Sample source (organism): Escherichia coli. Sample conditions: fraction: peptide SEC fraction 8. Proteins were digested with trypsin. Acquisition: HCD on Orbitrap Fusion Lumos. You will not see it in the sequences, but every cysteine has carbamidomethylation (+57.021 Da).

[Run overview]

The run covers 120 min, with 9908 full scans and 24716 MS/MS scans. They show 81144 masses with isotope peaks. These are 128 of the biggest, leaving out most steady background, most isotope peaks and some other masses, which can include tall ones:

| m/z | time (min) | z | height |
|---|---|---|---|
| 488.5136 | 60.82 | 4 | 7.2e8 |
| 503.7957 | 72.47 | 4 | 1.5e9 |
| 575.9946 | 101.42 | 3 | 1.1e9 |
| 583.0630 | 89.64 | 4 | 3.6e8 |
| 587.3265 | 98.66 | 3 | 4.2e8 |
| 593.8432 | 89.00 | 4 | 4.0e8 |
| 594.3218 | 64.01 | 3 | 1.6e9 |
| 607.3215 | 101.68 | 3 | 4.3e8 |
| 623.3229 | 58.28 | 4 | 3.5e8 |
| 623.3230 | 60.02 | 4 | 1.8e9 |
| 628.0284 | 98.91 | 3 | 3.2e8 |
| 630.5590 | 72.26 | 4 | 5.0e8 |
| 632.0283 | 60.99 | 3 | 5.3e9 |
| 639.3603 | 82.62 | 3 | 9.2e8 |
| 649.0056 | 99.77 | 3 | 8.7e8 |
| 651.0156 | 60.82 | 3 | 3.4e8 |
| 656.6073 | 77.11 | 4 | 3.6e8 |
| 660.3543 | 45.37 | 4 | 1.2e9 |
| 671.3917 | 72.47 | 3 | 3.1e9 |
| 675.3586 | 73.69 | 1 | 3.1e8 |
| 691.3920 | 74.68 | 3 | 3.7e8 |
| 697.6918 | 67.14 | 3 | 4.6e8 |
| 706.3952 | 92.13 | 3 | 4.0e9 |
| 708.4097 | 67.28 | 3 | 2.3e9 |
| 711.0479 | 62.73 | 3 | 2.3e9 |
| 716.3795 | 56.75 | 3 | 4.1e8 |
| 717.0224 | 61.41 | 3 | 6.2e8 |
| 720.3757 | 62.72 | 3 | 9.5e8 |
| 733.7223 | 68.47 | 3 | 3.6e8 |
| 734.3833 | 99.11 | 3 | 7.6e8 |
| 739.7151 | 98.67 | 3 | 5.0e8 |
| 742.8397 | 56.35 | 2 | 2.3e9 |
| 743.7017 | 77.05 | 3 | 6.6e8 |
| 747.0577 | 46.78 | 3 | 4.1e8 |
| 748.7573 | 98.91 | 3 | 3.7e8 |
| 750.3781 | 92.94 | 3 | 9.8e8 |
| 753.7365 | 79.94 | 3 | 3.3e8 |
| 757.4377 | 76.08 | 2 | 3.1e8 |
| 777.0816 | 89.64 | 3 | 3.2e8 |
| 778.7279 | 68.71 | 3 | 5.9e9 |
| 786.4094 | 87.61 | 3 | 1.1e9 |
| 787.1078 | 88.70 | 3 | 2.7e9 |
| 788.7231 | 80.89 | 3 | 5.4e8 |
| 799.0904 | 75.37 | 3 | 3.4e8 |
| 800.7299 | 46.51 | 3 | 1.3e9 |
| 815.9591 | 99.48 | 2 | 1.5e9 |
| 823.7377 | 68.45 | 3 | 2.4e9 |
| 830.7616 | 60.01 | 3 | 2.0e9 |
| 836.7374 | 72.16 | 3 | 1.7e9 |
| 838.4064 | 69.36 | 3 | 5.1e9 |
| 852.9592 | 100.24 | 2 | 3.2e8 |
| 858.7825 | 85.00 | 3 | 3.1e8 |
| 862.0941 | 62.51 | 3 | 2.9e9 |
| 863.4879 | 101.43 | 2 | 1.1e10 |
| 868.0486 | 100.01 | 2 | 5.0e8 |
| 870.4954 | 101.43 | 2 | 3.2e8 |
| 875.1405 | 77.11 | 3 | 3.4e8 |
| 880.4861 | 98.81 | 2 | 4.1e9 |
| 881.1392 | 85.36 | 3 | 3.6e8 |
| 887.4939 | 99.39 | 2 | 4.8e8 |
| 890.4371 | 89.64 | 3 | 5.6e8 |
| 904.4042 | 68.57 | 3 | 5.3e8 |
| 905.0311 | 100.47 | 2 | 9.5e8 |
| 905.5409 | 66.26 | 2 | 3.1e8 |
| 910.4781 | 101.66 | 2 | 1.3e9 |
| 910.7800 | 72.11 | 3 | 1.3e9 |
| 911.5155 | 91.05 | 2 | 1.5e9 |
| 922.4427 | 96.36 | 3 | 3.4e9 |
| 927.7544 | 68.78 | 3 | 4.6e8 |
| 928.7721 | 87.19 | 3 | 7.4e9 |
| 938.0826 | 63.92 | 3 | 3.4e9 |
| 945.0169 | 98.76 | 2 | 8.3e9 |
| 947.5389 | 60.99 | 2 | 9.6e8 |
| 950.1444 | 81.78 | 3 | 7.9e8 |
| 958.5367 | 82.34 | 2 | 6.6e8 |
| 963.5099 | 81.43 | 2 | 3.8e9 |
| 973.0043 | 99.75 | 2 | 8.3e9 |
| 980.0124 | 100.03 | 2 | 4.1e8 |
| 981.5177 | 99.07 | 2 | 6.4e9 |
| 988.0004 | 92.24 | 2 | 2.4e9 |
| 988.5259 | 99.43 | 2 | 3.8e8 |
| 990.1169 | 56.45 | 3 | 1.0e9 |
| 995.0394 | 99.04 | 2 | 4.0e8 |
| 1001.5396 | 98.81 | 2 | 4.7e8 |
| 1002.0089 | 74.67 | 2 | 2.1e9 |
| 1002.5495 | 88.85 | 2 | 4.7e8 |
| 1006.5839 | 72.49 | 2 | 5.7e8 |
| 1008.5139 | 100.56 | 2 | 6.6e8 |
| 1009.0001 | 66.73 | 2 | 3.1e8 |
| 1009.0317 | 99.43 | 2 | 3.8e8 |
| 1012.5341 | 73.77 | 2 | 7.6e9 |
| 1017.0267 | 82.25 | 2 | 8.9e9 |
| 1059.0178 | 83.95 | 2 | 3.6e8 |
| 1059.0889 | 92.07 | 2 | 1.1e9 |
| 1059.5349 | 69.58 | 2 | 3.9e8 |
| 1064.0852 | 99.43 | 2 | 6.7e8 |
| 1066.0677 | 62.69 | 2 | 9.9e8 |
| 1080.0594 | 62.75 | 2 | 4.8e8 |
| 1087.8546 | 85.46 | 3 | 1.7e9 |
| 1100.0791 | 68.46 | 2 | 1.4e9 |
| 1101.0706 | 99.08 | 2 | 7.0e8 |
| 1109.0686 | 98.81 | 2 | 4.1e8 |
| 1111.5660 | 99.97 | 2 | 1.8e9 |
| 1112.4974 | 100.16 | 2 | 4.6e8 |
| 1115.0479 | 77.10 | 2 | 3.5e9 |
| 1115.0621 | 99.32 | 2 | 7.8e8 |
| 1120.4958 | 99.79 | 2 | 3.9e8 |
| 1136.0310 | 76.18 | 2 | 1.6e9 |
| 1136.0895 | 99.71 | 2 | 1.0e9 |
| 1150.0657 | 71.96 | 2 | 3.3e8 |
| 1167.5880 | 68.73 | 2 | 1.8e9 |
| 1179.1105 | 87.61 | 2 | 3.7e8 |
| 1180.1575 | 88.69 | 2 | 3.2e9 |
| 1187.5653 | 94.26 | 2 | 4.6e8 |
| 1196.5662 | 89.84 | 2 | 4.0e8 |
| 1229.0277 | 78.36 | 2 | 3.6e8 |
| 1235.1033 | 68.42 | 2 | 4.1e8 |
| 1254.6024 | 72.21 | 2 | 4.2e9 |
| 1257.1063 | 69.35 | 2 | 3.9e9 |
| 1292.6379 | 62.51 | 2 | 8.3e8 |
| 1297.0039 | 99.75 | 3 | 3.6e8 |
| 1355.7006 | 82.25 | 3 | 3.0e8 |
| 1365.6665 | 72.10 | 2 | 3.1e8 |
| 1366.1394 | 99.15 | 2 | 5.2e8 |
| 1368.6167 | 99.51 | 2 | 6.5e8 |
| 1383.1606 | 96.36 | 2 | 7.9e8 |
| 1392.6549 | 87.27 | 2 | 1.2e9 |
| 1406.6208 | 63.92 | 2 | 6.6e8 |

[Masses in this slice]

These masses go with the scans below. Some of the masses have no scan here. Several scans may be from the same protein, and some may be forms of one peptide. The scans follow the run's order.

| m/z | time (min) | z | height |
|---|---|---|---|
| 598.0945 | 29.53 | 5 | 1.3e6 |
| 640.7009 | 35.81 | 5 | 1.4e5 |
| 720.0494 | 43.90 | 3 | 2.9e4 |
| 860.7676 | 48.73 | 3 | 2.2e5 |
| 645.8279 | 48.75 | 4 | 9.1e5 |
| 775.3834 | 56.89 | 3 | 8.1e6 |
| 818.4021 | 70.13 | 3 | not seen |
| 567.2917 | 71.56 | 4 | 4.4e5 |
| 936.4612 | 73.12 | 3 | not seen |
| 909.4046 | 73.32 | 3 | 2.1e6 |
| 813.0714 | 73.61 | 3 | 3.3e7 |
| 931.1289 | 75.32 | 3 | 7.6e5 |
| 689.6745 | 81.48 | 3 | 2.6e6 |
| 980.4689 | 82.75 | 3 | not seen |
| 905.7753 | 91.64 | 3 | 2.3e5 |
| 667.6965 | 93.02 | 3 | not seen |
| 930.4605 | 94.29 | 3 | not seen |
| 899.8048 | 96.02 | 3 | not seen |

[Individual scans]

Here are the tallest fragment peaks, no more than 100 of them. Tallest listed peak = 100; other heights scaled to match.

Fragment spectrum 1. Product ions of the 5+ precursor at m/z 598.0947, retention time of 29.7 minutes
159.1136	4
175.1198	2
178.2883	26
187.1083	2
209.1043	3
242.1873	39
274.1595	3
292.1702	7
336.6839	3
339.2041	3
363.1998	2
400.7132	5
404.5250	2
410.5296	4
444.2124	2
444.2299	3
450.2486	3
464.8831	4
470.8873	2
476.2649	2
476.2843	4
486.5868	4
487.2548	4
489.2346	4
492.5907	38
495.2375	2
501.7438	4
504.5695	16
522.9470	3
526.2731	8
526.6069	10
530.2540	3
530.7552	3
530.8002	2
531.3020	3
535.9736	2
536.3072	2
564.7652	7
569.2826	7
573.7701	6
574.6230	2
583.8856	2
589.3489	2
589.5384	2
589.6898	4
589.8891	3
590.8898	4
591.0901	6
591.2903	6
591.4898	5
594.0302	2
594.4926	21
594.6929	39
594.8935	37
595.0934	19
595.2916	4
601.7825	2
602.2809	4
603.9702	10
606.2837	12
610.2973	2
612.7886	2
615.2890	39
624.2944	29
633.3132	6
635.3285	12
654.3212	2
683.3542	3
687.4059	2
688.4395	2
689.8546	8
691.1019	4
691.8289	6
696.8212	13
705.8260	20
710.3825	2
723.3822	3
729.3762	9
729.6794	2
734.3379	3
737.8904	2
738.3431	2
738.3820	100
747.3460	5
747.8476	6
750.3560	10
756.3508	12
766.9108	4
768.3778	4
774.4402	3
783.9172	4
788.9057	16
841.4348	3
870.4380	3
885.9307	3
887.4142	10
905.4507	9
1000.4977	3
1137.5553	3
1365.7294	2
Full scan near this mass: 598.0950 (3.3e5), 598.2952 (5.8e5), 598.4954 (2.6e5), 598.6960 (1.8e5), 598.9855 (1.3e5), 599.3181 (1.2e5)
Assigned peaks: nothing assigned
Putative peptide: none found

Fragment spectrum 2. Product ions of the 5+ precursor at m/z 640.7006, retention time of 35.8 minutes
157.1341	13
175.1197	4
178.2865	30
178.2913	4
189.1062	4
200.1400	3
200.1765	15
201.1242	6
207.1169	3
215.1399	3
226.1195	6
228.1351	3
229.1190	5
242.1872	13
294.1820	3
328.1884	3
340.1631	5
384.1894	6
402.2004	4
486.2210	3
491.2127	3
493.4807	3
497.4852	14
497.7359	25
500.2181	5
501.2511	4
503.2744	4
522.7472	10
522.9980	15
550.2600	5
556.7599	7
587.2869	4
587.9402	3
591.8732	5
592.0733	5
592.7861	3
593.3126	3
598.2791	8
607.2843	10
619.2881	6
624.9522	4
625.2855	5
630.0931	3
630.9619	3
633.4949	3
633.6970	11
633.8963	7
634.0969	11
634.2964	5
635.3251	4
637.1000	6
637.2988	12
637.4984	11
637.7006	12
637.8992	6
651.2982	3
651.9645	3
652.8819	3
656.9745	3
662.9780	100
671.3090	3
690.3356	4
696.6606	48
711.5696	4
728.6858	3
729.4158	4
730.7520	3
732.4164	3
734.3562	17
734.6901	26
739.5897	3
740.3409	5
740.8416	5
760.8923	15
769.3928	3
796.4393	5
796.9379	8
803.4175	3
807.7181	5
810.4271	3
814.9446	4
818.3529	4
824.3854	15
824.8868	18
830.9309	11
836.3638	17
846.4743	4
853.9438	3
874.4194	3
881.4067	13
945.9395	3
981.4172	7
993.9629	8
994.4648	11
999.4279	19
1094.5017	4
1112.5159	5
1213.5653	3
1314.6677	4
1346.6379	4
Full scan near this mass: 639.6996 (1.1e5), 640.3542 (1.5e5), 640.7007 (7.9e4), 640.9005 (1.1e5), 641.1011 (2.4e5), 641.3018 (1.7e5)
Assigned peaks:
175.12: y1
200.14: a2
228.14: b2
340.16: internal-PQN
501.25: b4
587.94: y15³⁺
619.29: y10²⁺
637.10: parent-H2O⁵⁺
637.30: parent-NH3⁵⁺
637.50: parent-NH3⁵⁺ iso1
637.70: parent-NH3⁵⁺ iso2
637.90: parent-NH3⁵⁺ iso3
662.98: y17³⁺
690.34: y6
696.66: y18³⁺
734.36: y19³⁺
734.69: y19³⁺ iso1
740.34: y12²⁺
740.84: y12²⁺ iso1
803.42: y7
807.72: y21³⁺
818.35: b7-H2O
824.39: y14²⁺
824.89: y14²⁺ iso1
836.36: b7
881.41: y15²⁺
981.42: b8-H2O
993.96: y17²⁺
994.46: y17²⁺ iso1
999.43: b8
1094.50: b9-H2O
1112.52: b9
1213.57: b10
Putative peptide: QVLCYDGYLTPQNPANQHHCIGASYHR (99%)
Protein: tRNA 5-methylaminomethyl-2-thiouridine biosynthesis bifunctional protein MnmC (mnmC, P77182)

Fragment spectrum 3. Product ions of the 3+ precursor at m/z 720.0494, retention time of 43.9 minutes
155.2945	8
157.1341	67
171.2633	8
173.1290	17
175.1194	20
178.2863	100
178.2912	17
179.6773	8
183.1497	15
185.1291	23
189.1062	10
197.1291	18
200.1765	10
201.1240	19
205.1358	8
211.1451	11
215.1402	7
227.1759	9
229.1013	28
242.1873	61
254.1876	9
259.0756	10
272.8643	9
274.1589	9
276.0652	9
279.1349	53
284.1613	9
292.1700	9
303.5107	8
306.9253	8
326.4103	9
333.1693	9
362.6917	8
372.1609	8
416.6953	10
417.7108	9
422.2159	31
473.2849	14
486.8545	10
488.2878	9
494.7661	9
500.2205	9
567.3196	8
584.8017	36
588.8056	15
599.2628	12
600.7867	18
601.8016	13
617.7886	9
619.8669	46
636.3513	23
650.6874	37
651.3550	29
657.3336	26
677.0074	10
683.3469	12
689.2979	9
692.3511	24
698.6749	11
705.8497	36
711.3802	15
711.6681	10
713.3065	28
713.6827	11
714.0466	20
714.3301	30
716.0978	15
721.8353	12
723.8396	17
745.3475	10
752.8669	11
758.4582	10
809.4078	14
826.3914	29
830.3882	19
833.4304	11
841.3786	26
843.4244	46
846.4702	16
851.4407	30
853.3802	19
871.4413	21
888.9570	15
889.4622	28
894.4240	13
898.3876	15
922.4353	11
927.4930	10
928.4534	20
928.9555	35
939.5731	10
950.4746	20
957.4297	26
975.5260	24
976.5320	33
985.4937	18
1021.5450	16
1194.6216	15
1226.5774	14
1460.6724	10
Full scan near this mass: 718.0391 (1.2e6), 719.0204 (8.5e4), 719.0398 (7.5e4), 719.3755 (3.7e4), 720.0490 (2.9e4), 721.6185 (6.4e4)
Assigned peaks:
175.12: y1
417.71: y7-NH3²⁺
422.22: b4
473.28: y4
588.81: b12-H2O²⁺
636.35: y5
711.38: b14²⁺
714.05: parent-H2O³⁺
833.43: y7-H2O
843.42: b16²⁺
851.44: y7
1021.55: y9
1194.62: b12
Putative peptide: LGHNVTVISESGINTYAQVR (85%)
Protein: Tryptophan biosynthesis protein TrpCF (trpC, Q8X7B7)

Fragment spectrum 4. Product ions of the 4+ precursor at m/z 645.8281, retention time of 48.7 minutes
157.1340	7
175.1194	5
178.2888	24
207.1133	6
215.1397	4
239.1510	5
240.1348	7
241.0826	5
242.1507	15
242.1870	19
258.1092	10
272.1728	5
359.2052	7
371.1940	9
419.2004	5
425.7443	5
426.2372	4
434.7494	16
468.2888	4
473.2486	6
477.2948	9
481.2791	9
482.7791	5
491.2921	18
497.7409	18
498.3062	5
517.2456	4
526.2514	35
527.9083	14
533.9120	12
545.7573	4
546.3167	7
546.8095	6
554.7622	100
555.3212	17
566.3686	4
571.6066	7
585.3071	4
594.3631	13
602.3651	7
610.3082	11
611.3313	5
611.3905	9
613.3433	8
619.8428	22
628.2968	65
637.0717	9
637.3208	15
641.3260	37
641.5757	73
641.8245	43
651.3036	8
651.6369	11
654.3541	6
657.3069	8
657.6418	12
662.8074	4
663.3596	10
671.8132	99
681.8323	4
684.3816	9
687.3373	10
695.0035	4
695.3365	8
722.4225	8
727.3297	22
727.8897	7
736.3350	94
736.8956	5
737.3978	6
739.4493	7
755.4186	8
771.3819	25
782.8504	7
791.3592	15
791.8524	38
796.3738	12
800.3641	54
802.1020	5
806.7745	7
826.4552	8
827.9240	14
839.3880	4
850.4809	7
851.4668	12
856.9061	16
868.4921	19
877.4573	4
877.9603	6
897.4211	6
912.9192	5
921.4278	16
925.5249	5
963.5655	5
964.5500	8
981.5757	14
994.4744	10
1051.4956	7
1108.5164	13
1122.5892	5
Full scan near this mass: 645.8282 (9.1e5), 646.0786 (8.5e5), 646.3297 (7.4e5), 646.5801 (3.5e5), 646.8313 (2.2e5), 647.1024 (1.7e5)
Assigned peaks:
175.12: y1
239.15: b2-H2O
240.13: b2-NH3
242.15: internal-QL
258.11: internal-QE
272.17: y2
359.21: y3
371.19: internal-LQE
419.20: y12³⁺
425.74: b7-H2O²⁺
426.24: b7-NH3²⁺
434.75: b7²⁺
473.25: y4
481.28: b4-NH3
482.78: b8-NH3²⁺
491.29: b8²⁺
497.74: y9²⁺
498.31: b4
517.25: y10-H2O²⁺
526.25: y10²⁺
533.91: y15³⁺
545.76: y11-H2O²⁺
546.32: b9-H2O²⁺
546.81: b9-NH3²⁺
554.76: y11²⁺
555.32: b9²⁺
571.61: y16³⁺
594.36: b5-NH3
610.31: y5
611.33: b10-NH3²⁺
611.39: b5
619.84: b10²⁺
628.30: y12²⁺
641.33: parent-H2O⁴⁺
641.58: parent-NH3⁴⁺
641.82: parent-NH3⁴⁺ iso1
654.35: b11-H2O²⁺
657.31: y18³⁺
657.64: y18³⁺ iso1
662.81: y13-H2O²⁺
663.36: b11²⁺
671.81: y13²⁺
695.00: y19³⁺
695.34: y19³⁺ iso1
722.42: b6-NH3
727.33: y14-H2O²⁺
727.89: b12-H2O²⁺
736.34: y14²⁺
736.90: b12²⁺
737.40: b12²⁺ iso1
739.45: b6
791.36: y15-H2O²⁺
791.85: y15-NH3²⁺
796.37: y7
800.36: y15²⁺
850.48: b7-H2O
851.47: b7-NH3
856.91: y16²⁺
868.49: b7
897.42: y8
912.92: y17-NH3²⁺
921.43: y17²⁺
963.57: b8-H2O
964.55: b8-NH3
981.58: b8
994.47: y9
1051.50: y10
1108.52: y11
Putative peptide: QKQLLQELQESFGGPTGEHNSPR (99%)
Protein: Chaperone protein DnaJ (dnaJ, Q8XA65)

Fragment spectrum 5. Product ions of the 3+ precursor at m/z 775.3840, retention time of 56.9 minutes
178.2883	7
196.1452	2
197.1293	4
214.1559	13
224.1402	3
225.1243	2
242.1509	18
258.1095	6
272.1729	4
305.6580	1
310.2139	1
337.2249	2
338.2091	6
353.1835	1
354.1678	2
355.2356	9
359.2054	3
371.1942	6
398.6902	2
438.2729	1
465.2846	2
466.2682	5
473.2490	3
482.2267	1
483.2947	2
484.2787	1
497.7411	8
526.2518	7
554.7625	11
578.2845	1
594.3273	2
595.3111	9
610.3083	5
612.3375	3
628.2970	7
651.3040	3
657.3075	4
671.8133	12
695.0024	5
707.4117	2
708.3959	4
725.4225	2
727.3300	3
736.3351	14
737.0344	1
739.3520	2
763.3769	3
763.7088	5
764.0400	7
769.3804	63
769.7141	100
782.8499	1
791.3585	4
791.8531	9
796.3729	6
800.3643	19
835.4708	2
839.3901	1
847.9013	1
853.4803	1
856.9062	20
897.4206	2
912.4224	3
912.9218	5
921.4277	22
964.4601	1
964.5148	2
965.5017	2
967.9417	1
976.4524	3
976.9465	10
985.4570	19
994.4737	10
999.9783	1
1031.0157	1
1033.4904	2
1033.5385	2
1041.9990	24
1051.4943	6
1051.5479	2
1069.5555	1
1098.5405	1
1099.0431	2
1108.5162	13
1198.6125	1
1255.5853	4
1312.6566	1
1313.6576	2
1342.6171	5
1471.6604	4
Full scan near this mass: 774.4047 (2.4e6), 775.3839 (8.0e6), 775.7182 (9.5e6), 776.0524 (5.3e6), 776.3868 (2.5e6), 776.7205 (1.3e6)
Relative to scan 4, the neutral mass is about 256.15 Da lighter. Recurring here: that scan's y12²⁺, y13²⁺, y14²⁺, y15²⁺, y16²⁺, y17²⁺, y18³⁺ and y19³⁺. Shifted by that mass: scan 4's b4 to 242.15 (b2 here), b5 to 355.24 (b3 here), b6 to 483.29 (b4 here), b7 to 612.34 (b5 here), b8 to 725.42 (b6 here).
Assigned peaks:
214.16: a2
224.14: b2-H2O
225.12: b2-NH3
242.15: b2
258.11: internal-QE
272.17: y2
305.66: y5²⁺
337.22: b3-H2O
338.21: b3-NH3
353.18: internal-LQE-H2O
355.24: b3
359.21: y3
371.19: internal-LQE
398.69: y7²⁺
465.28: b4-H2O
466.27: b4-NH3
473.25: y4
483.29: b4
484.28: internal-LLQE
497.74: y9²⁺
526.25: y10²⁺
554.76: y11²⁺
594.33: b5-H2O
595.31: b5-NH3
610.31: y5
612.34: b5
628.30: y12²⁺
657.31: y18³⁺
671.81: y13²⁺
695.00: y19³⁺
707.41: b6-H2O
708.40: b6-NH3
725.42: b6
727.33: y14-H2O²⁺
736.34: y14²⁺
739.35: y6
769.38: parent-H2O³⁺
769.71: parent-NH3³⁺
791.36: y15-H2O²⁺
791.85: y15-NH3²⁺
796.37: y7
800.36: y15²⁺
835.47: b7-H2O
847.90: y16-H2O²⁺
853.48: b7
856.91: y16²⁺
897.42: y8
912.42: y17-H2O²⁺
912.92: y17-NH3²⁺
921.43: y17²⁺
964.51: b8-H2O
965.50: b8-NH3
976.95: y18-NH3²⁺
985.46: y18²⁺
994.47: y9
1033.49: y10-H2O
1042.00: y19²⁺
1051.49: y10
1051.55: b9-H2O
1069.56: b9
1098.54: y20²⁺
1099.04: y20²⁺ iso1
1108.52: y11
1198.61: b10-H2O
1255.59: y12
1312.66: b12-H2O
1313.66: b12-H2O iso1
1342.62: y13
1471.66: y14
Putative peptide: QLLQELQESFGGPTGEHNSPR (99%)
Protein: Chaperone protein DnaJ (dnaJ, Q8XA65)

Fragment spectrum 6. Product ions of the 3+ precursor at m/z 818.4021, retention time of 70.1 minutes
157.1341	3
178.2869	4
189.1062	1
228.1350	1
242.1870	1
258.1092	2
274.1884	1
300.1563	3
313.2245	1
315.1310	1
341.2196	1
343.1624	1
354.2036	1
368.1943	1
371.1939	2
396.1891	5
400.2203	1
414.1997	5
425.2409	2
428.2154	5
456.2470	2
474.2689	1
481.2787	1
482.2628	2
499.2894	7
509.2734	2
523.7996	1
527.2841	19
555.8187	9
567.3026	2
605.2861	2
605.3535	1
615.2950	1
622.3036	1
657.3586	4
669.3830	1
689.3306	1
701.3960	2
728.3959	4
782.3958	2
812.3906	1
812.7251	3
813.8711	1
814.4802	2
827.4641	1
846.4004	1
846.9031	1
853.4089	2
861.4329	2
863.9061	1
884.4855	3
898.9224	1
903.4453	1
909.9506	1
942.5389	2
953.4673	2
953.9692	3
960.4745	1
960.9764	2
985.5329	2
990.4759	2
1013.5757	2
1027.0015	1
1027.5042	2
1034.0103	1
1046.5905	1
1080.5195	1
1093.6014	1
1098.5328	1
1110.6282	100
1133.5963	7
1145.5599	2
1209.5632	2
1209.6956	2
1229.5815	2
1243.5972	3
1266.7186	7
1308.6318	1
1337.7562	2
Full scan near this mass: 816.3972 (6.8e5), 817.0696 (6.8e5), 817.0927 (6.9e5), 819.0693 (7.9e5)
Assigned peaks:
605.29: b10²⁺
657.36: y6
728.40: y7
812.39: parent-H2O³⁺
812.73: parent-NH3³⁺
813.87: b14²⁺
827.46: y8
884.49: y9
898.92: b16²⁺
985.53: y10
1080.52: b9
1145.56: y11
1209.56: b10
1308.63: b11
Putative peptide: M[Oxidation]SYFHTLLAEVCTGVAPEVNAK (90%)
Protein: Exonuclease (ECs_0809, Q8X5G3)

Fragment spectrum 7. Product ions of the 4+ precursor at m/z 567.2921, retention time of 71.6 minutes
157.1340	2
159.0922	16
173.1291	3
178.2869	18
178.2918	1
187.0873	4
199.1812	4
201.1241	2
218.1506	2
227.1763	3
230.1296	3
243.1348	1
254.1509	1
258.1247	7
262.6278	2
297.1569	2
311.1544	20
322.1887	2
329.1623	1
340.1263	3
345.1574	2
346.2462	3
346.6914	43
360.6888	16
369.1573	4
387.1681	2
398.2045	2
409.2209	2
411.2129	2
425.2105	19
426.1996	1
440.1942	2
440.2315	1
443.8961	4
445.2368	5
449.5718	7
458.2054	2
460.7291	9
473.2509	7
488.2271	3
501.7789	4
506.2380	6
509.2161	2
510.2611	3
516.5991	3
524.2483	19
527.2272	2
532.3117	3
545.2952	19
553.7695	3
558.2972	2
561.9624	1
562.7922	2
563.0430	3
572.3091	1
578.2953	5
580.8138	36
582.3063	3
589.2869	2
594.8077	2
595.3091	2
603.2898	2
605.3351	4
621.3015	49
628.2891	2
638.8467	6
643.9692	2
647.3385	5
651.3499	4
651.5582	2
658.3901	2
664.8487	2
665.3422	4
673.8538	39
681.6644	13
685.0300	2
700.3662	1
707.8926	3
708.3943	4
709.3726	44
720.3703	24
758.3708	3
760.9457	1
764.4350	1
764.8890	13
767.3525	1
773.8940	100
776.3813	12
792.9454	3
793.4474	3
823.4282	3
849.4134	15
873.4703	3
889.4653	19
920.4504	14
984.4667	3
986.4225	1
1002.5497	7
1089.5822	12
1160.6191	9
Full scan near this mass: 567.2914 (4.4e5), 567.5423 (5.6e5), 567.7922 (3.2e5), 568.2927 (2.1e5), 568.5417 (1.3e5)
Assigned peaks:
157.13: a2
159.09: Imm-W
199.18: internal-II-CO
201.12: y2-NH3
218.15: y2
227.18: internal-II
230.13: internal-AW-CO
243.13: internal-IE
258.12: internal-AW
262.63: b5²⁺
297.16: y8³⁺
311.15: b6²⁺
322.19: b3
329.16: internal-AWA
340.13: internal-HSD
345.16: internal-WAS
346.25: y3
360.69: b7²⁺
369.16: internal-EAW-H2O
387.17: internal-EAW
409.22: b4
425.21: b8²⁺
445.24: y8²⁺
449.57: y12³⁺
458.21: internal-EAWA
460.73: b9²⁺
473.25: y13³⁺
501.78: y9²⁺
506.24: b5-H2O
524.25: b5
532.31: y5
545.30: y10²⁺
553.77: b10²⁺
562.79: parent-H2O⁴⁺
563.04: parent-H2O⁴⁺ iso1
580.81: y11²⁺
589.29: b11²⁺
603.29: b6-H2O
621.30: b6
647.34: y6
664.85: y12-H2O²⁺
665.34: y12-NH3²⁺
673.85: y12²⁺
700.37: y13-H2O²⁺
709.37: y13²⁺
720.37: b7
758.37: y7-H2O
764.89: y14-H2O²⁺
773.89: y14²⁺
776.38: y7
823.43: y15²⁺
849.41: b8
889.47: y8
920.45: b9
1002.55: y9
1089.58: y10
1160.62: y11
Putative peptide: ALHSDPVEAWASIIEDADKAK (99%)
Protein: Respiratory nitrate reductase 1 alpha chain (narG, P09152)

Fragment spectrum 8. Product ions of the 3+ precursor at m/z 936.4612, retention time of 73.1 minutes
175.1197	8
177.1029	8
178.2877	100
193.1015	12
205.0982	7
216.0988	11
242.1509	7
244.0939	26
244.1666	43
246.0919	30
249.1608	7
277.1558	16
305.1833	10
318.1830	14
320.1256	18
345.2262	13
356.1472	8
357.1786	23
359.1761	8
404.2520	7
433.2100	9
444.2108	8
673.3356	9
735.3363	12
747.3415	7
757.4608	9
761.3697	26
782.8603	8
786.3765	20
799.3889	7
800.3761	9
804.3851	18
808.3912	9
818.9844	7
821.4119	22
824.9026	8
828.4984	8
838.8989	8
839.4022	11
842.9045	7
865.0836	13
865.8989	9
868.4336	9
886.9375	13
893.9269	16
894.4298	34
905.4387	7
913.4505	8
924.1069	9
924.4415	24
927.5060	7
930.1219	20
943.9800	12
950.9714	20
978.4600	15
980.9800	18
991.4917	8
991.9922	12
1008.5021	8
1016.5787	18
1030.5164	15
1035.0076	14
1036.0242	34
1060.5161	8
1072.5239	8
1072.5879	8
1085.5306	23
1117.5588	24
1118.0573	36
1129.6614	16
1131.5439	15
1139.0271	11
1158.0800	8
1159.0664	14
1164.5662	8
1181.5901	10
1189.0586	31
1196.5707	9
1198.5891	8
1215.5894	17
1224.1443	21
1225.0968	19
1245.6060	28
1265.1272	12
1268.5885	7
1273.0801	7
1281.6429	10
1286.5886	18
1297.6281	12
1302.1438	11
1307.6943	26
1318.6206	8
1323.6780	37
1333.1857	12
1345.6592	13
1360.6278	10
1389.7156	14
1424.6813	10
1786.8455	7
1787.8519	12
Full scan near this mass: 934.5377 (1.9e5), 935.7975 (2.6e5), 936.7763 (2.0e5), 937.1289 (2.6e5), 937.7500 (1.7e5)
Assigned peaks:
175.12: y1
205.10: y3²⁺
808.39: b7-H2O
865.08: y22³⁺
913.45: y15²⁺
991.49: y17²⁺
991.99: y17²⁺ iso1
1035.01: y18²⁺
1085.53: y19²⁺
1159.07: y20²⁺
1198.59: y9
Putative peptide: TLFEFTSGVNVTESPIIYRDESM[Oxidation]R (90%)
Protein: Exonuclease (ECs_0809, Q8X5G3)

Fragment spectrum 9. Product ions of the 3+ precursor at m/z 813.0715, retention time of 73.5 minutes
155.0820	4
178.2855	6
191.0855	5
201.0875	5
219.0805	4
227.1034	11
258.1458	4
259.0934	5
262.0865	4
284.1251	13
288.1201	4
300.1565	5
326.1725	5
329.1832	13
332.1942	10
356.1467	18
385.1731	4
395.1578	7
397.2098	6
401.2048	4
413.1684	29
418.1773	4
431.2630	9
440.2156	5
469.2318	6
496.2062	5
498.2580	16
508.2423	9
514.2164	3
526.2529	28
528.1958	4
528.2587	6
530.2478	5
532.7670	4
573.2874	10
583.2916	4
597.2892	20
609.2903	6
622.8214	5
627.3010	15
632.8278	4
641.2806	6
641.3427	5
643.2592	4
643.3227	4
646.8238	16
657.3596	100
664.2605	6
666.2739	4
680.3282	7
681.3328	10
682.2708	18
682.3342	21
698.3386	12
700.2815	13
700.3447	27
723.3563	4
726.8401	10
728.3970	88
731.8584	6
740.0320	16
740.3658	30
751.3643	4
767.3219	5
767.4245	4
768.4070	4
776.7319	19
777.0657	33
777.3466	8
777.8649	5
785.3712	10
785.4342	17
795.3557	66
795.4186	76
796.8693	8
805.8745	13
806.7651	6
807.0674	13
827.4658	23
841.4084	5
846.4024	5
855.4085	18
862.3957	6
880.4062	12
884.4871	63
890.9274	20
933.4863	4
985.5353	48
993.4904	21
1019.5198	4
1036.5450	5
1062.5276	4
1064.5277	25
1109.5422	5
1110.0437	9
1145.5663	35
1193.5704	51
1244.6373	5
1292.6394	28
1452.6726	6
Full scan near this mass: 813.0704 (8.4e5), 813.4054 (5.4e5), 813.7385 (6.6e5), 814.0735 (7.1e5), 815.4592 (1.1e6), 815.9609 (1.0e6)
Against scan 6, this peptide measures about 15.99 Da lighter. The peaks in common include scan 6's y6, y7, y8, y9, y10 and y11. Shifted by that mass, divided by the ion's charge: scan 6's b9 to 1064.53, b10 to 1193.57, b10²⁺ to 597.29, b11 to 1292.64, b14²⁺ to 805.87.
Assigned peaks:
191.09: a2
201.09: internal-AE
219.08: b2
227.10: internal-PE
258.15: internal-TGV
262.09: internal-CT
300.16: internal-AEV
326.17: internal-PEV
329.18: y6²⁺
332.19: y3
397.21: internal-VAPE
418.18: internal-VCTG
431.26: y4
440.22: internal-PEVN
532.77: b9²⁺
573.29: y11²⁺
597.29: b10²⁺
622.82: y12²⁺
646.82: b11²⁺
657.36: y6
666.27: b5
726.84: b12²⁺
728.40: y7
767.32: b6
796.87: b14-H2O²⁺
805.87: b14²⁺
807.07: parent-H2O³⁺
827.47: y8
846.40: b15-H2O²⁺
855.41: b15²⁺
862.40: b7-H2O
880.41: b7
884.49: y9
890.93: b16²⁺
985.54: y10
993.49: b8
1019.52: y19-H2O²⁺
1064.53: b9
1145.57: y11
1193.57: b10
1244.64: y12
1292.64: b11
1452.67: b12
Putative peptide: MSYFHTLLAEVCTGVAPEVNAK (99%)
Protein: Exonuclease (ECs_0809, Q8X5G3)

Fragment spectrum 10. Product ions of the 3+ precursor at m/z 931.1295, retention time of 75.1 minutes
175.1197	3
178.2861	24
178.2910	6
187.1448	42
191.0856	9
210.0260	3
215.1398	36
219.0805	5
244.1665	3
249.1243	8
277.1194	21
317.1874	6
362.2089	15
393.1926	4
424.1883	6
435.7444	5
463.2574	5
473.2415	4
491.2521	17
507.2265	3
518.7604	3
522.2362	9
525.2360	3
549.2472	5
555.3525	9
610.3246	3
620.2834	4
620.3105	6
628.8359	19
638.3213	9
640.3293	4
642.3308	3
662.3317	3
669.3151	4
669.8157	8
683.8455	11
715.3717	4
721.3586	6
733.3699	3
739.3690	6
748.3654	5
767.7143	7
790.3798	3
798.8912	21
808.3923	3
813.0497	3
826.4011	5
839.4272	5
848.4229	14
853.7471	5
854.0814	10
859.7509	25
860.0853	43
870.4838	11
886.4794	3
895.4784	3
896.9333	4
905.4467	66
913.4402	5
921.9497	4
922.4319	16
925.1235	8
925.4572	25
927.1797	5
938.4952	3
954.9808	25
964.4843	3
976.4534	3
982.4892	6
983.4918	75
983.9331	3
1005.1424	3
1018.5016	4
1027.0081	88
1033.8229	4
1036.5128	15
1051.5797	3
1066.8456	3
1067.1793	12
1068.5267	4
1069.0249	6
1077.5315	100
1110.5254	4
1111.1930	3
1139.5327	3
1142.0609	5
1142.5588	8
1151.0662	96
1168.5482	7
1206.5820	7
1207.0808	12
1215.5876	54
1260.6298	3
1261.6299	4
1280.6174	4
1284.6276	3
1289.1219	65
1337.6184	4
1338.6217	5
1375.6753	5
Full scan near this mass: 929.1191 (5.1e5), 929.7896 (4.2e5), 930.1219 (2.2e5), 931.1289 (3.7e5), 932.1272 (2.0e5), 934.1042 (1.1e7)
Relative to scan 8, the neutral mass is about 16.00 Da lighter. Shared peaks include scan 8's y1. Shifted by that mass, divided by the ion's charge: scan 8's y15²⁺ to 905.45, y17²⁺ to 983.49, y18²⁺ to 1027.01, y19²⁺ to 1077.53, y20²⁺ to 1151.07.
Assigned peaks:
175.12: y1
187.14: a2
191.09: internal-SM-CO
215.14: b2
219.08: internal-SM
249.12: internal-FT
277.12: internal-FE
362.21: b3
393.19: y3
424.19: internal-FEF
463.26: a4
473.24: b4-H2O
491.25: b4
522.24: y4
525.24: internal-FEFT
610.32: a5
620.31: b5-H2O
638.32: b5
640.33: y10²⁺
683.85: y11²⁺
721.36: b6-H2O
739.37: b6
748.37: y12²⁺
790.38: y13-NH3²⁺
798.89: y13²⁺
808.39: b7-H2O
826.40: b7
839.43: y14-H2O²⁺
848.42: y14²⁺
859.75: y22³⁺
860.09: y22³⁺ iso1
896.93: y15-NH3²⁺
905.45: y15²⁺
925.12: parent-H2O³⁺
925.46: parent-NH3³⁺
954.98: y16²⁺
964.48: b9-H2O
982.49: b9
983.49: y17²⁺
1018.50: y18-NH3²⁺
1027.01: y18²⁺
1068.53: y19-H2O²⁺
1069.02: y19-NH3²⁺
1077.53: y19²⁺
1142.06: y20-H2O²⁺
1142.56: y20-NH3²⁺
1151.07: y20²⁺
1206.58: y21-H2O²⁺
1207.08: y21-NH3²⁺
1215.59: y21²⁺
1261.63: y10-H2O
1280.62: y22-NH3²⁺
1289.12: y22²⁺
Putative peptide: TLFEFTSGVNVTESPIIYRDESMR (99%)
Protein: Exonuclease (ECs_0809, Q8X5G3)

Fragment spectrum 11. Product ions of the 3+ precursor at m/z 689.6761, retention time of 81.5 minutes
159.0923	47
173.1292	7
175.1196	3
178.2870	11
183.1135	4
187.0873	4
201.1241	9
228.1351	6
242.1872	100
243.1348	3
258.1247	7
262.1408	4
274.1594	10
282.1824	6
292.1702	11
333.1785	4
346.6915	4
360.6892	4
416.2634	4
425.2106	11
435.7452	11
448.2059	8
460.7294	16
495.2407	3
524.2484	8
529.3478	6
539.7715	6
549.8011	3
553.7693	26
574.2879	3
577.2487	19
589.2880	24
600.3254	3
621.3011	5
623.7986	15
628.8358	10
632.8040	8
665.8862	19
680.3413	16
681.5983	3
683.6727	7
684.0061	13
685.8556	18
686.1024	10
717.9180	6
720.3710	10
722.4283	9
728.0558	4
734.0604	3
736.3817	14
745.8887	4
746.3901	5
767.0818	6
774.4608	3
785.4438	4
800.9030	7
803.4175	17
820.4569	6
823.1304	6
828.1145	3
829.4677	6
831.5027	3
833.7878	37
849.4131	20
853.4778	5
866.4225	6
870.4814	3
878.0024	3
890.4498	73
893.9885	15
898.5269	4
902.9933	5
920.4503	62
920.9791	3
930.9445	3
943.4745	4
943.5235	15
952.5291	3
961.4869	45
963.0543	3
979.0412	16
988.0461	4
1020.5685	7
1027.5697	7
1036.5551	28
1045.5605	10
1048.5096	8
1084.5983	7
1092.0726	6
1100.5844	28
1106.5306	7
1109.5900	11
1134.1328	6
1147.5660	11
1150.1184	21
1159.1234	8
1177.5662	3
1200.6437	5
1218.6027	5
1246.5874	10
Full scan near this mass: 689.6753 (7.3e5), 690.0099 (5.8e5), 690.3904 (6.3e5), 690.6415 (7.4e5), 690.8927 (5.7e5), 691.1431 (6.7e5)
Relative to scan 7, this peptide measures about 199.13 Da lighter. The peaks in common include that scan's b7, b7²⁺, b8, b8²⁺, b9, b9²⁺, b10²⁺ and b11²⁺. Moved by the same mass: scan 7's y5 to 333.18 (y3 here), y6 to 448.21 (y4 here), y7 to 577.25 (y5 here), y9 to 803.42 (y7 here), y10 to 890.45 (y8 here).
Assigned peaks:
159.09: Imm-W
173.13: internal-SI-CO
183.11: internal-SI-H2O
201.12: internal-SI
243.13: internal-IE
258.12: internal-AW
262.14: y2
333.18: y3
360.69: b7²⁺
425.21: b8²⁺
448.21: y4
460.73: b9²⁺
524.25: b5
553.77: b10²⁺
574.29: y10²⁺
577.25: y5
589.29: b11²⁺
621.30: b6
623.80: b12-H2O²⁺
632.80: b12²⁺
680.34: b13-H2O²⁺
683.67: parent-H2O³⁺
684.01: parent-NH3³⁺
720.37: b7
745.89: b14²⁺
746.39: b14²⁺ iso1
803.42: y7
849.41: b8
890.45: y8
920.45: b9
943.47: y9-H2O
961.49: y9
1106.53: b10
1147.57: y10
1177.57: b11
1218.60: y11
1246.59: b12-H2O
Putative peptide: ALHSDPVEAWASIIEDADK (99%)
Protein: Respiratory nitrate reductase 1 alpha chain (narG, P09152)

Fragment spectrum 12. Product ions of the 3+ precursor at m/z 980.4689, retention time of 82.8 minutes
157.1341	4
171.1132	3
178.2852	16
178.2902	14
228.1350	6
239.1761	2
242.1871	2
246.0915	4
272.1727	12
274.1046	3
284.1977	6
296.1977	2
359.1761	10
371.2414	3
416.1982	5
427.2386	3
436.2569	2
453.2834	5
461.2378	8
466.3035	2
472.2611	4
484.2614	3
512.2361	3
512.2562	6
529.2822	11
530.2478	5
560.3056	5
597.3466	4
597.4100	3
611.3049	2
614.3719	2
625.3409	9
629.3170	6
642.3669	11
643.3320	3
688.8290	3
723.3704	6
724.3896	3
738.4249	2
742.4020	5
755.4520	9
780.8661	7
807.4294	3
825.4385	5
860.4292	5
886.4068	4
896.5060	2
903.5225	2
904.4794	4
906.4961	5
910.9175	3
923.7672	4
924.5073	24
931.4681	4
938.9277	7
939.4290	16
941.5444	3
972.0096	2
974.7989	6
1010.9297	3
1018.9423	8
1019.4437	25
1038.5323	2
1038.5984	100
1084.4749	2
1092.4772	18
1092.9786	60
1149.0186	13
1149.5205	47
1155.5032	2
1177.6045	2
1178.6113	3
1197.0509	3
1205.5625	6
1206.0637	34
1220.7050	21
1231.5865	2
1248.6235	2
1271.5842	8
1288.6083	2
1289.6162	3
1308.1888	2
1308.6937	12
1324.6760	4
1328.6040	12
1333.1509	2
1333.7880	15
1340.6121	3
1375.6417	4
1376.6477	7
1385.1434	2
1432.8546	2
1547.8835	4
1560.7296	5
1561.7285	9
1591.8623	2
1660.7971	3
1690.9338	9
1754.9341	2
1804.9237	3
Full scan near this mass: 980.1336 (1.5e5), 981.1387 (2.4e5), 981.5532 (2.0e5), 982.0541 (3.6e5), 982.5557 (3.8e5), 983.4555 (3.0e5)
Assigned peaks:
171.11: b2
284.20: b3
359.18: internal-INM
461.24: y4
472.26: internal-LINM
512.26: b5-NH3
529.28: b5
560.31: y5
614.37: a6
625.34: b6-NH3
642.37: b6
723.37: y6
738.42: b7-NH3
755.45: b7
780.87: y15²⁺
860.43: y7
931.47: y8
938.93: y18²⁺
939.43: y18²⁺ iso1
1018.94: y19²⁺
1019.44: y19²⁺ iso1
1092.48: y20²⁺
1092.98: y20²⁺ iso1
1149.02: y21²⁺
1149.52: y21²⁺ iso1
1197.05: y22-NH3²⁺
1205.56: y22²⁺
1206.06: y22²⁺ iso1
1231.59: y11
1271.58: y12-NH3
1288.61: y12
1289.62: y12 iso1
1375.64: y13
1376.65: y13 iso1
1560.73: y15
1561.73: y15 iso1
Putative peptide: GLINMLIFCGCVGQSGGGWAHYVGQEK as its M+1 isotope (90%)
Protein: Respiratory nitrate reductase 1 alpha chain (narG, P09152)

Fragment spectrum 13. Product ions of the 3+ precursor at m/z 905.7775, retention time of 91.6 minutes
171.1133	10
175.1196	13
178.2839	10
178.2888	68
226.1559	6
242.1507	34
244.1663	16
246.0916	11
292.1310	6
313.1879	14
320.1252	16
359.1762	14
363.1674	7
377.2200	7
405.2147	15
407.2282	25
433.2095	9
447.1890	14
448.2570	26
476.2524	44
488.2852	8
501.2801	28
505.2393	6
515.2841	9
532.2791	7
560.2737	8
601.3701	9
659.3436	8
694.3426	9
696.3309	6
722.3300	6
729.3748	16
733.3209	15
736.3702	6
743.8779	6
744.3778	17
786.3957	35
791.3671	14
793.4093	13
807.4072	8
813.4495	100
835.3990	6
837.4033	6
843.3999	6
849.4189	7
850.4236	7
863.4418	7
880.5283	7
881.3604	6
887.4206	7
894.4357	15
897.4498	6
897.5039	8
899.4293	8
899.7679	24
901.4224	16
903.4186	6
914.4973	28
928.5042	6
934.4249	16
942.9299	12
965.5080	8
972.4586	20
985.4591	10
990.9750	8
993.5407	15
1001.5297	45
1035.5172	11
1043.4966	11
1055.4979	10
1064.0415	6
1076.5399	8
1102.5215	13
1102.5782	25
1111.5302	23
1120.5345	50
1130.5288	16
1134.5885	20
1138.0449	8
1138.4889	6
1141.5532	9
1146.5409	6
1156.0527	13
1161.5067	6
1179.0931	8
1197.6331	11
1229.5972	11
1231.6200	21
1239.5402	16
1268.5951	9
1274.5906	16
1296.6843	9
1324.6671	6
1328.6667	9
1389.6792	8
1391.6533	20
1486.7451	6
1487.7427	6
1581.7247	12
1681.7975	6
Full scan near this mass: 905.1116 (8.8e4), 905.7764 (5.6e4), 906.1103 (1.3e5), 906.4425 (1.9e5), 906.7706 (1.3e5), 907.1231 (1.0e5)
Assigned peaks:
171.11: b2
175.12: y1
242.15: b3
377.22: a4
405.21: b4
407.23: y7²⁺
447.19: internal-PYAD
448.26: a5
476.25: b5
488.29: y4
560.27: internal-PYADL
601.37: y5
659.34: internal-PYADLV
696.33: y12²⁺
736.37: b7
791.37: y13²⁺
807.41: b8
813.45: y7
897.45: y15²⁺
899.77: parent-H2O³⁺
914.50: y8
1001.53: y9
1035.52: b10
1102.58: y10
1111.53: y19-H2O²⁺
1120.53: y19²⁺
1134.59: b11
1156.05: y20²⁺
1231.62: y11
1324.67: b12
1391.65: y12
1581.72: y13
Putative peptide: GLAYAPYADLVW[Trp->Kynurenin]CETSTPDLELAR (90%)
Protein: Isocitrate lyase (aceA, P0A9G6)

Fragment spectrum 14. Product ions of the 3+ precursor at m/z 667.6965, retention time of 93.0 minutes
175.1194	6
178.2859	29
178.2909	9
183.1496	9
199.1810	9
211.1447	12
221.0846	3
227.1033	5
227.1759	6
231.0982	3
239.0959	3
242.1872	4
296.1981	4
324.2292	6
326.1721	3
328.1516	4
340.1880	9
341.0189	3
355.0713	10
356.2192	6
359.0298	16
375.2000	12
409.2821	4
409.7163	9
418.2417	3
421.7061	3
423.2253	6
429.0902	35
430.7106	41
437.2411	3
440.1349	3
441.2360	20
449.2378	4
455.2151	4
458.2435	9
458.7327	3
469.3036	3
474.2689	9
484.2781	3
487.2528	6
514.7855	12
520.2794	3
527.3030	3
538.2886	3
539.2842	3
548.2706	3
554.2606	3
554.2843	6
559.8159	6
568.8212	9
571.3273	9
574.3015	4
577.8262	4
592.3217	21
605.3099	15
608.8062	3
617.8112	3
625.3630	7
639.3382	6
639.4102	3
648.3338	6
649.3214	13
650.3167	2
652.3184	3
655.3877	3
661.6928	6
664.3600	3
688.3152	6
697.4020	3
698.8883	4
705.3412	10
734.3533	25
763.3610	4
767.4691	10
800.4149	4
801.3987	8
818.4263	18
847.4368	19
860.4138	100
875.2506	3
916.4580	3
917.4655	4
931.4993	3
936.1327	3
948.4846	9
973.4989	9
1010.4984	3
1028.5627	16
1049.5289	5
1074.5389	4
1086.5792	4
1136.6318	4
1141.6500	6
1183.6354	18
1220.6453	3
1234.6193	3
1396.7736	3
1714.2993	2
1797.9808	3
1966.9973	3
Assigned peaks:
175.12: y1
199.18: a2
227.18: b2
356.22: b3
375.20: y3
469.30: b4
474.27: y4
605.31: y5
608.81: y11-H2O²⁺
617.81: y11²⁺
661.69: parent-H2O³⁺
734.35: y6
767.47: b7
847.44: y7
948.48: y8
1049.53: y9
1136.63: b11-H2O
1234.62: y11
1396.77: b13
Putative peptide: LLELQGIANTTLEMVAER (99%)
Protein: HTH-type transcriptional regulator YjdC (yjdC, P0ACU7)

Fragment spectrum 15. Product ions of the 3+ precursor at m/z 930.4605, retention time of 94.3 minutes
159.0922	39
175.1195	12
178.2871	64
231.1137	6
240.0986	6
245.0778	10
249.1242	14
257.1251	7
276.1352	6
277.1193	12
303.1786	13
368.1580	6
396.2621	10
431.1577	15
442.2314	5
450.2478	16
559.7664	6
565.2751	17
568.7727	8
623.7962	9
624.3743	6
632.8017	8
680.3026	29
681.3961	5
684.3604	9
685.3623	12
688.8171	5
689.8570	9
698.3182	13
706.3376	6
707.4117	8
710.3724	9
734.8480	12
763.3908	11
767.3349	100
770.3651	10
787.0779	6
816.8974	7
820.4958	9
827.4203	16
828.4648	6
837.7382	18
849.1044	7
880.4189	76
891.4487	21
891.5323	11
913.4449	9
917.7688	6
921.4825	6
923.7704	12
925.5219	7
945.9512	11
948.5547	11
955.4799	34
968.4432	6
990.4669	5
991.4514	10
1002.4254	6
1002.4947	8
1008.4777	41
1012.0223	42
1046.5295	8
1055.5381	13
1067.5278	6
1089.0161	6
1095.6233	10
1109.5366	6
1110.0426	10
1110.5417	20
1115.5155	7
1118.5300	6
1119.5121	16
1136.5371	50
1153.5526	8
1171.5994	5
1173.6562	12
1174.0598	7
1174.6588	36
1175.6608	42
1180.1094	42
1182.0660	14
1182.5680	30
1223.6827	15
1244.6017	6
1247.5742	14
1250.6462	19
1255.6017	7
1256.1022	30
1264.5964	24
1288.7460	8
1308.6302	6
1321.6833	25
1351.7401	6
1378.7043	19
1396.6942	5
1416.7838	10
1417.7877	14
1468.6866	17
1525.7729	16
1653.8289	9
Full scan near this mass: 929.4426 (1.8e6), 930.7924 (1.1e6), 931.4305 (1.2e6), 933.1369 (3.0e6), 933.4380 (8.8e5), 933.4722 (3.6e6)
Assigned peaks:
159.09: Imm-W
175.12: y1
245.08: b2
257.13: internal-QQ
276.14: internal-FQ
303.18: y2
396.26: internal-PGIK
431.16: b3
450.25: y3
559.77: y9-H2O²⁺
565.28: y4
568.77: y9²⁺
623.80: y10-H2O²⁺
632.80: y10²⁺
680.30: y5
689.86: b13²⁺
698.32: b6
706.34: y11²⁺
734.85: y12²⁺
763.39: b14²⁺
767.33: y6
770.37: y13²⁺
787.08: y21³⁺
827.42: b15²⁺
849.10: y22³⁺
880.42: y7
891.45: b16²⁺
955.48: b17²⁺
990.47: y8-H2O
991.45: y8-NH3
1008.48: y8
1012.02: b18²⁺
1046.53: y18²⁺
1055.54: b19²⁺
1118.53: y9-H2O
1119.51: y9-NH3
1136.54: y9
1171.60: y21-NH3²⁺
1180.11: y21²⁺
1247.57: y10-NH3
1250.65: b11
1264.60: y10
1321.68: b12
1378.70: b13
1468.69: y12
1525.77: b14
1653.83: b15
Putative peptide: DEWPGIKPDVLAGFQQQLSDDFQR (99%)
Protein: Pimeloyl-[acyl-carrier protein] methyl ester esterase (bioH, P13001)

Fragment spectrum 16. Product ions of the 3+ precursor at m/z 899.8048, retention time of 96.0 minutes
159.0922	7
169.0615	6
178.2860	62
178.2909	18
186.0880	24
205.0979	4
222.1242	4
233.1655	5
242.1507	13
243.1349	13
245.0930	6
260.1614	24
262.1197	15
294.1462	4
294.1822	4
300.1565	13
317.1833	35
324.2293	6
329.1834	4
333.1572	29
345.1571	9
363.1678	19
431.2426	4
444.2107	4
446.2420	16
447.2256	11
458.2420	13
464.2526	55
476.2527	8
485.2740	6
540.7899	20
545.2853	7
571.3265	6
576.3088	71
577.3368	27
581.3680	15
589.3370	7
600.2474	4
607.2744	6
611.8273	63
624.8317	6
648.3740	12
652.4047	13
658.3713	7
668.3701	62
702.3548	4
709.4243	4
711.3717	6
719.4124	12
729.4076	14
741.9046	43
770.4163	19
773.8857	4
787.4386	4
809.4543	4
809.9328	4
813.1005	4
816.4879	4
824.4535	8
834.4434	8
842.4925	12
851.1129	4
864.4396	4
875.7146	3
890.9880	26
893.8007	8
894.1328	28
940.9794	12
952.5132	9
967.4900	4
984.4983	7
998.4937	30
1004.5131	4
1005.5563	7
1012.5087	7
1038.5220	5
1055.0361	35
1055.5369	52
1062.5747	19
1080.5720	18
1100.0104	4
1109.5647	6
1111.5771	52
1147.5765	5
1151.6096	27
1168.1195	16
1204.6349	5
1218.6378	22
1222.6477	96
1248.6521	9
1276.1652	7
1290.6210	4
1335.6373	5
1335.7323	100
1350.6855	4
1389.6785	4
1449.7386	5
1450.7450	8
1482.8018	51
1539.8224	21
Assigned peaks:
159.09: Imm-W
245.09: b2-NH3
262.12: b2
294.18: y2
329.18: internal-NTI
345.16: b3-H2O
363.17: b3
431.24: y3
458.24: b4-H2O
476.25: b4
545.29: y4
571.33: b5-H2O
589.34: b5
624.83: y10²⁺
658.37: y5
729.41: y6
809.93: y13²⁺
842.49: y7
893.80: parent-H2O³⁺
894.13: parent-NH3³⁺
940.98: y15²⁺
998.49: y16²⁺
1005.56: y8
1055.04: y17²⁺
1055.54: y17²⁺ iso1
1062.57: y9
1111.58: y18²⁺
1168.12: y19²⁺
1218.64: y20²⁺
1248.65: y10
1350.69: b11
1449.74: b12
1450.75: b12 iso1
Putative peptide: FNTILIDFDRDVWGYIALNHFK (99%)
Protein: Adenylosuccinate lyase (purB, P0AB89)

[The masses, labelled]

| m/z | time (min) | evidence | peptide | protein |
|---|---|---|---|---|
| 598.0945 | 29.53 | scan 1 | unlabelled | - |
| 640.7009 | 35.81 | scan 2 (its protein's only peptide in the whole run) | QVLCYDGYLTPQNPANQHHCIGASYHR | mnmC (rests on one peptide) |
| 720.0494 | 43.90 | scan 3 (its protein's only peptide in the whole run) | LGHNVTVISESGINTYAQVR | trpC (rests on one peptide) |
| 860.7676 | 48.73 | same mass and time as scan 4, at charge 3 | QKQLLQELQESFGGPTGEHNSPR | dnaJ |
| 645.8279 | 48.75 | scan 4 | QKQLLQELQESFGGPTGEHNSPR | dnaJ |
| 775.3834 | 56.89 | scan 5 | QLLQELQESFGGPTGEHNSPR | dnaJ |
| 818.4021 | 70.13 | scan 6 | M[Oxidation]SYFHTLLAEVCTGVAPEVNAK | Exonuclease (Q8X5G3) |
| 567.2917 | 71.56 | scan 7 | ALHSDPVEAWASIIEDADKAK | narG |
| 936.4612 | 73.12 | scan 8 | TLFEFTSGVNVTESPIIYRDESM[Oxidation]R | Exonuclease (Q8X5G3) |
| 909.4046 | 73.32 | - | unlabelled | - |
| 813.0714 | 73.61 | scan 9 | MSYFHTLLAEVCTGVAPEVNAK | Exonuclease (Q8X5G3) |
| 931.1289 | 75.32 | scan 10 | TLFEFTSGVNVTESPIIYRDESMR | Exonuclease (Q8X5G3) |
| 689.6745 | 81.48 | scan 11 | ALHSDPVEAWASIIEDADK | narG |
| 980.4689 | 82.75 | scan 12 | GLINMLIFCGCVGQSGGGWAHYVGQEK as its M+1 isotope | narG |
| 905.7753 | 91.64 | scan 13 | GLAYAPYADLVW[Trp->Kynurenin]CETSTPDLELAR | aceA |
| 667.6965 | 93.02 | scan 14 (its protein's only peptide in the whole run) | LLELQGIANTTLEMVAER | yjdC (rests on one peptide) |
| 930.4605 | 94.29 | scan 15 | DEWPGIKPDVLAGFQQQLSDDFQR | bioH |
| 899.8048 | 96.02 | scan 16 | FNTILIDFDRDVWGYIALNHFK | purB |

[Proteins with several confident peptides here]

- Scans 4 and 5: 2 peptides of Chaperone protein DnaJ (dnaJ, Q8XA65). These scans cover residues 337-359 of its 376 residues.
- Scans 6, 8, 9 and 10: 2 peptides of Exonuclease (ECs_0809, Q8X5G3). These scans cover residues 55-76 and 90-113 of its 226 residues.
- Scans 7, 11 and 12: 3 peptides of Respiratory nitrate reductase 1 alpha chain (narG, P09152). These scans cover residues 127-147 and 557-583 of its 1247 residues.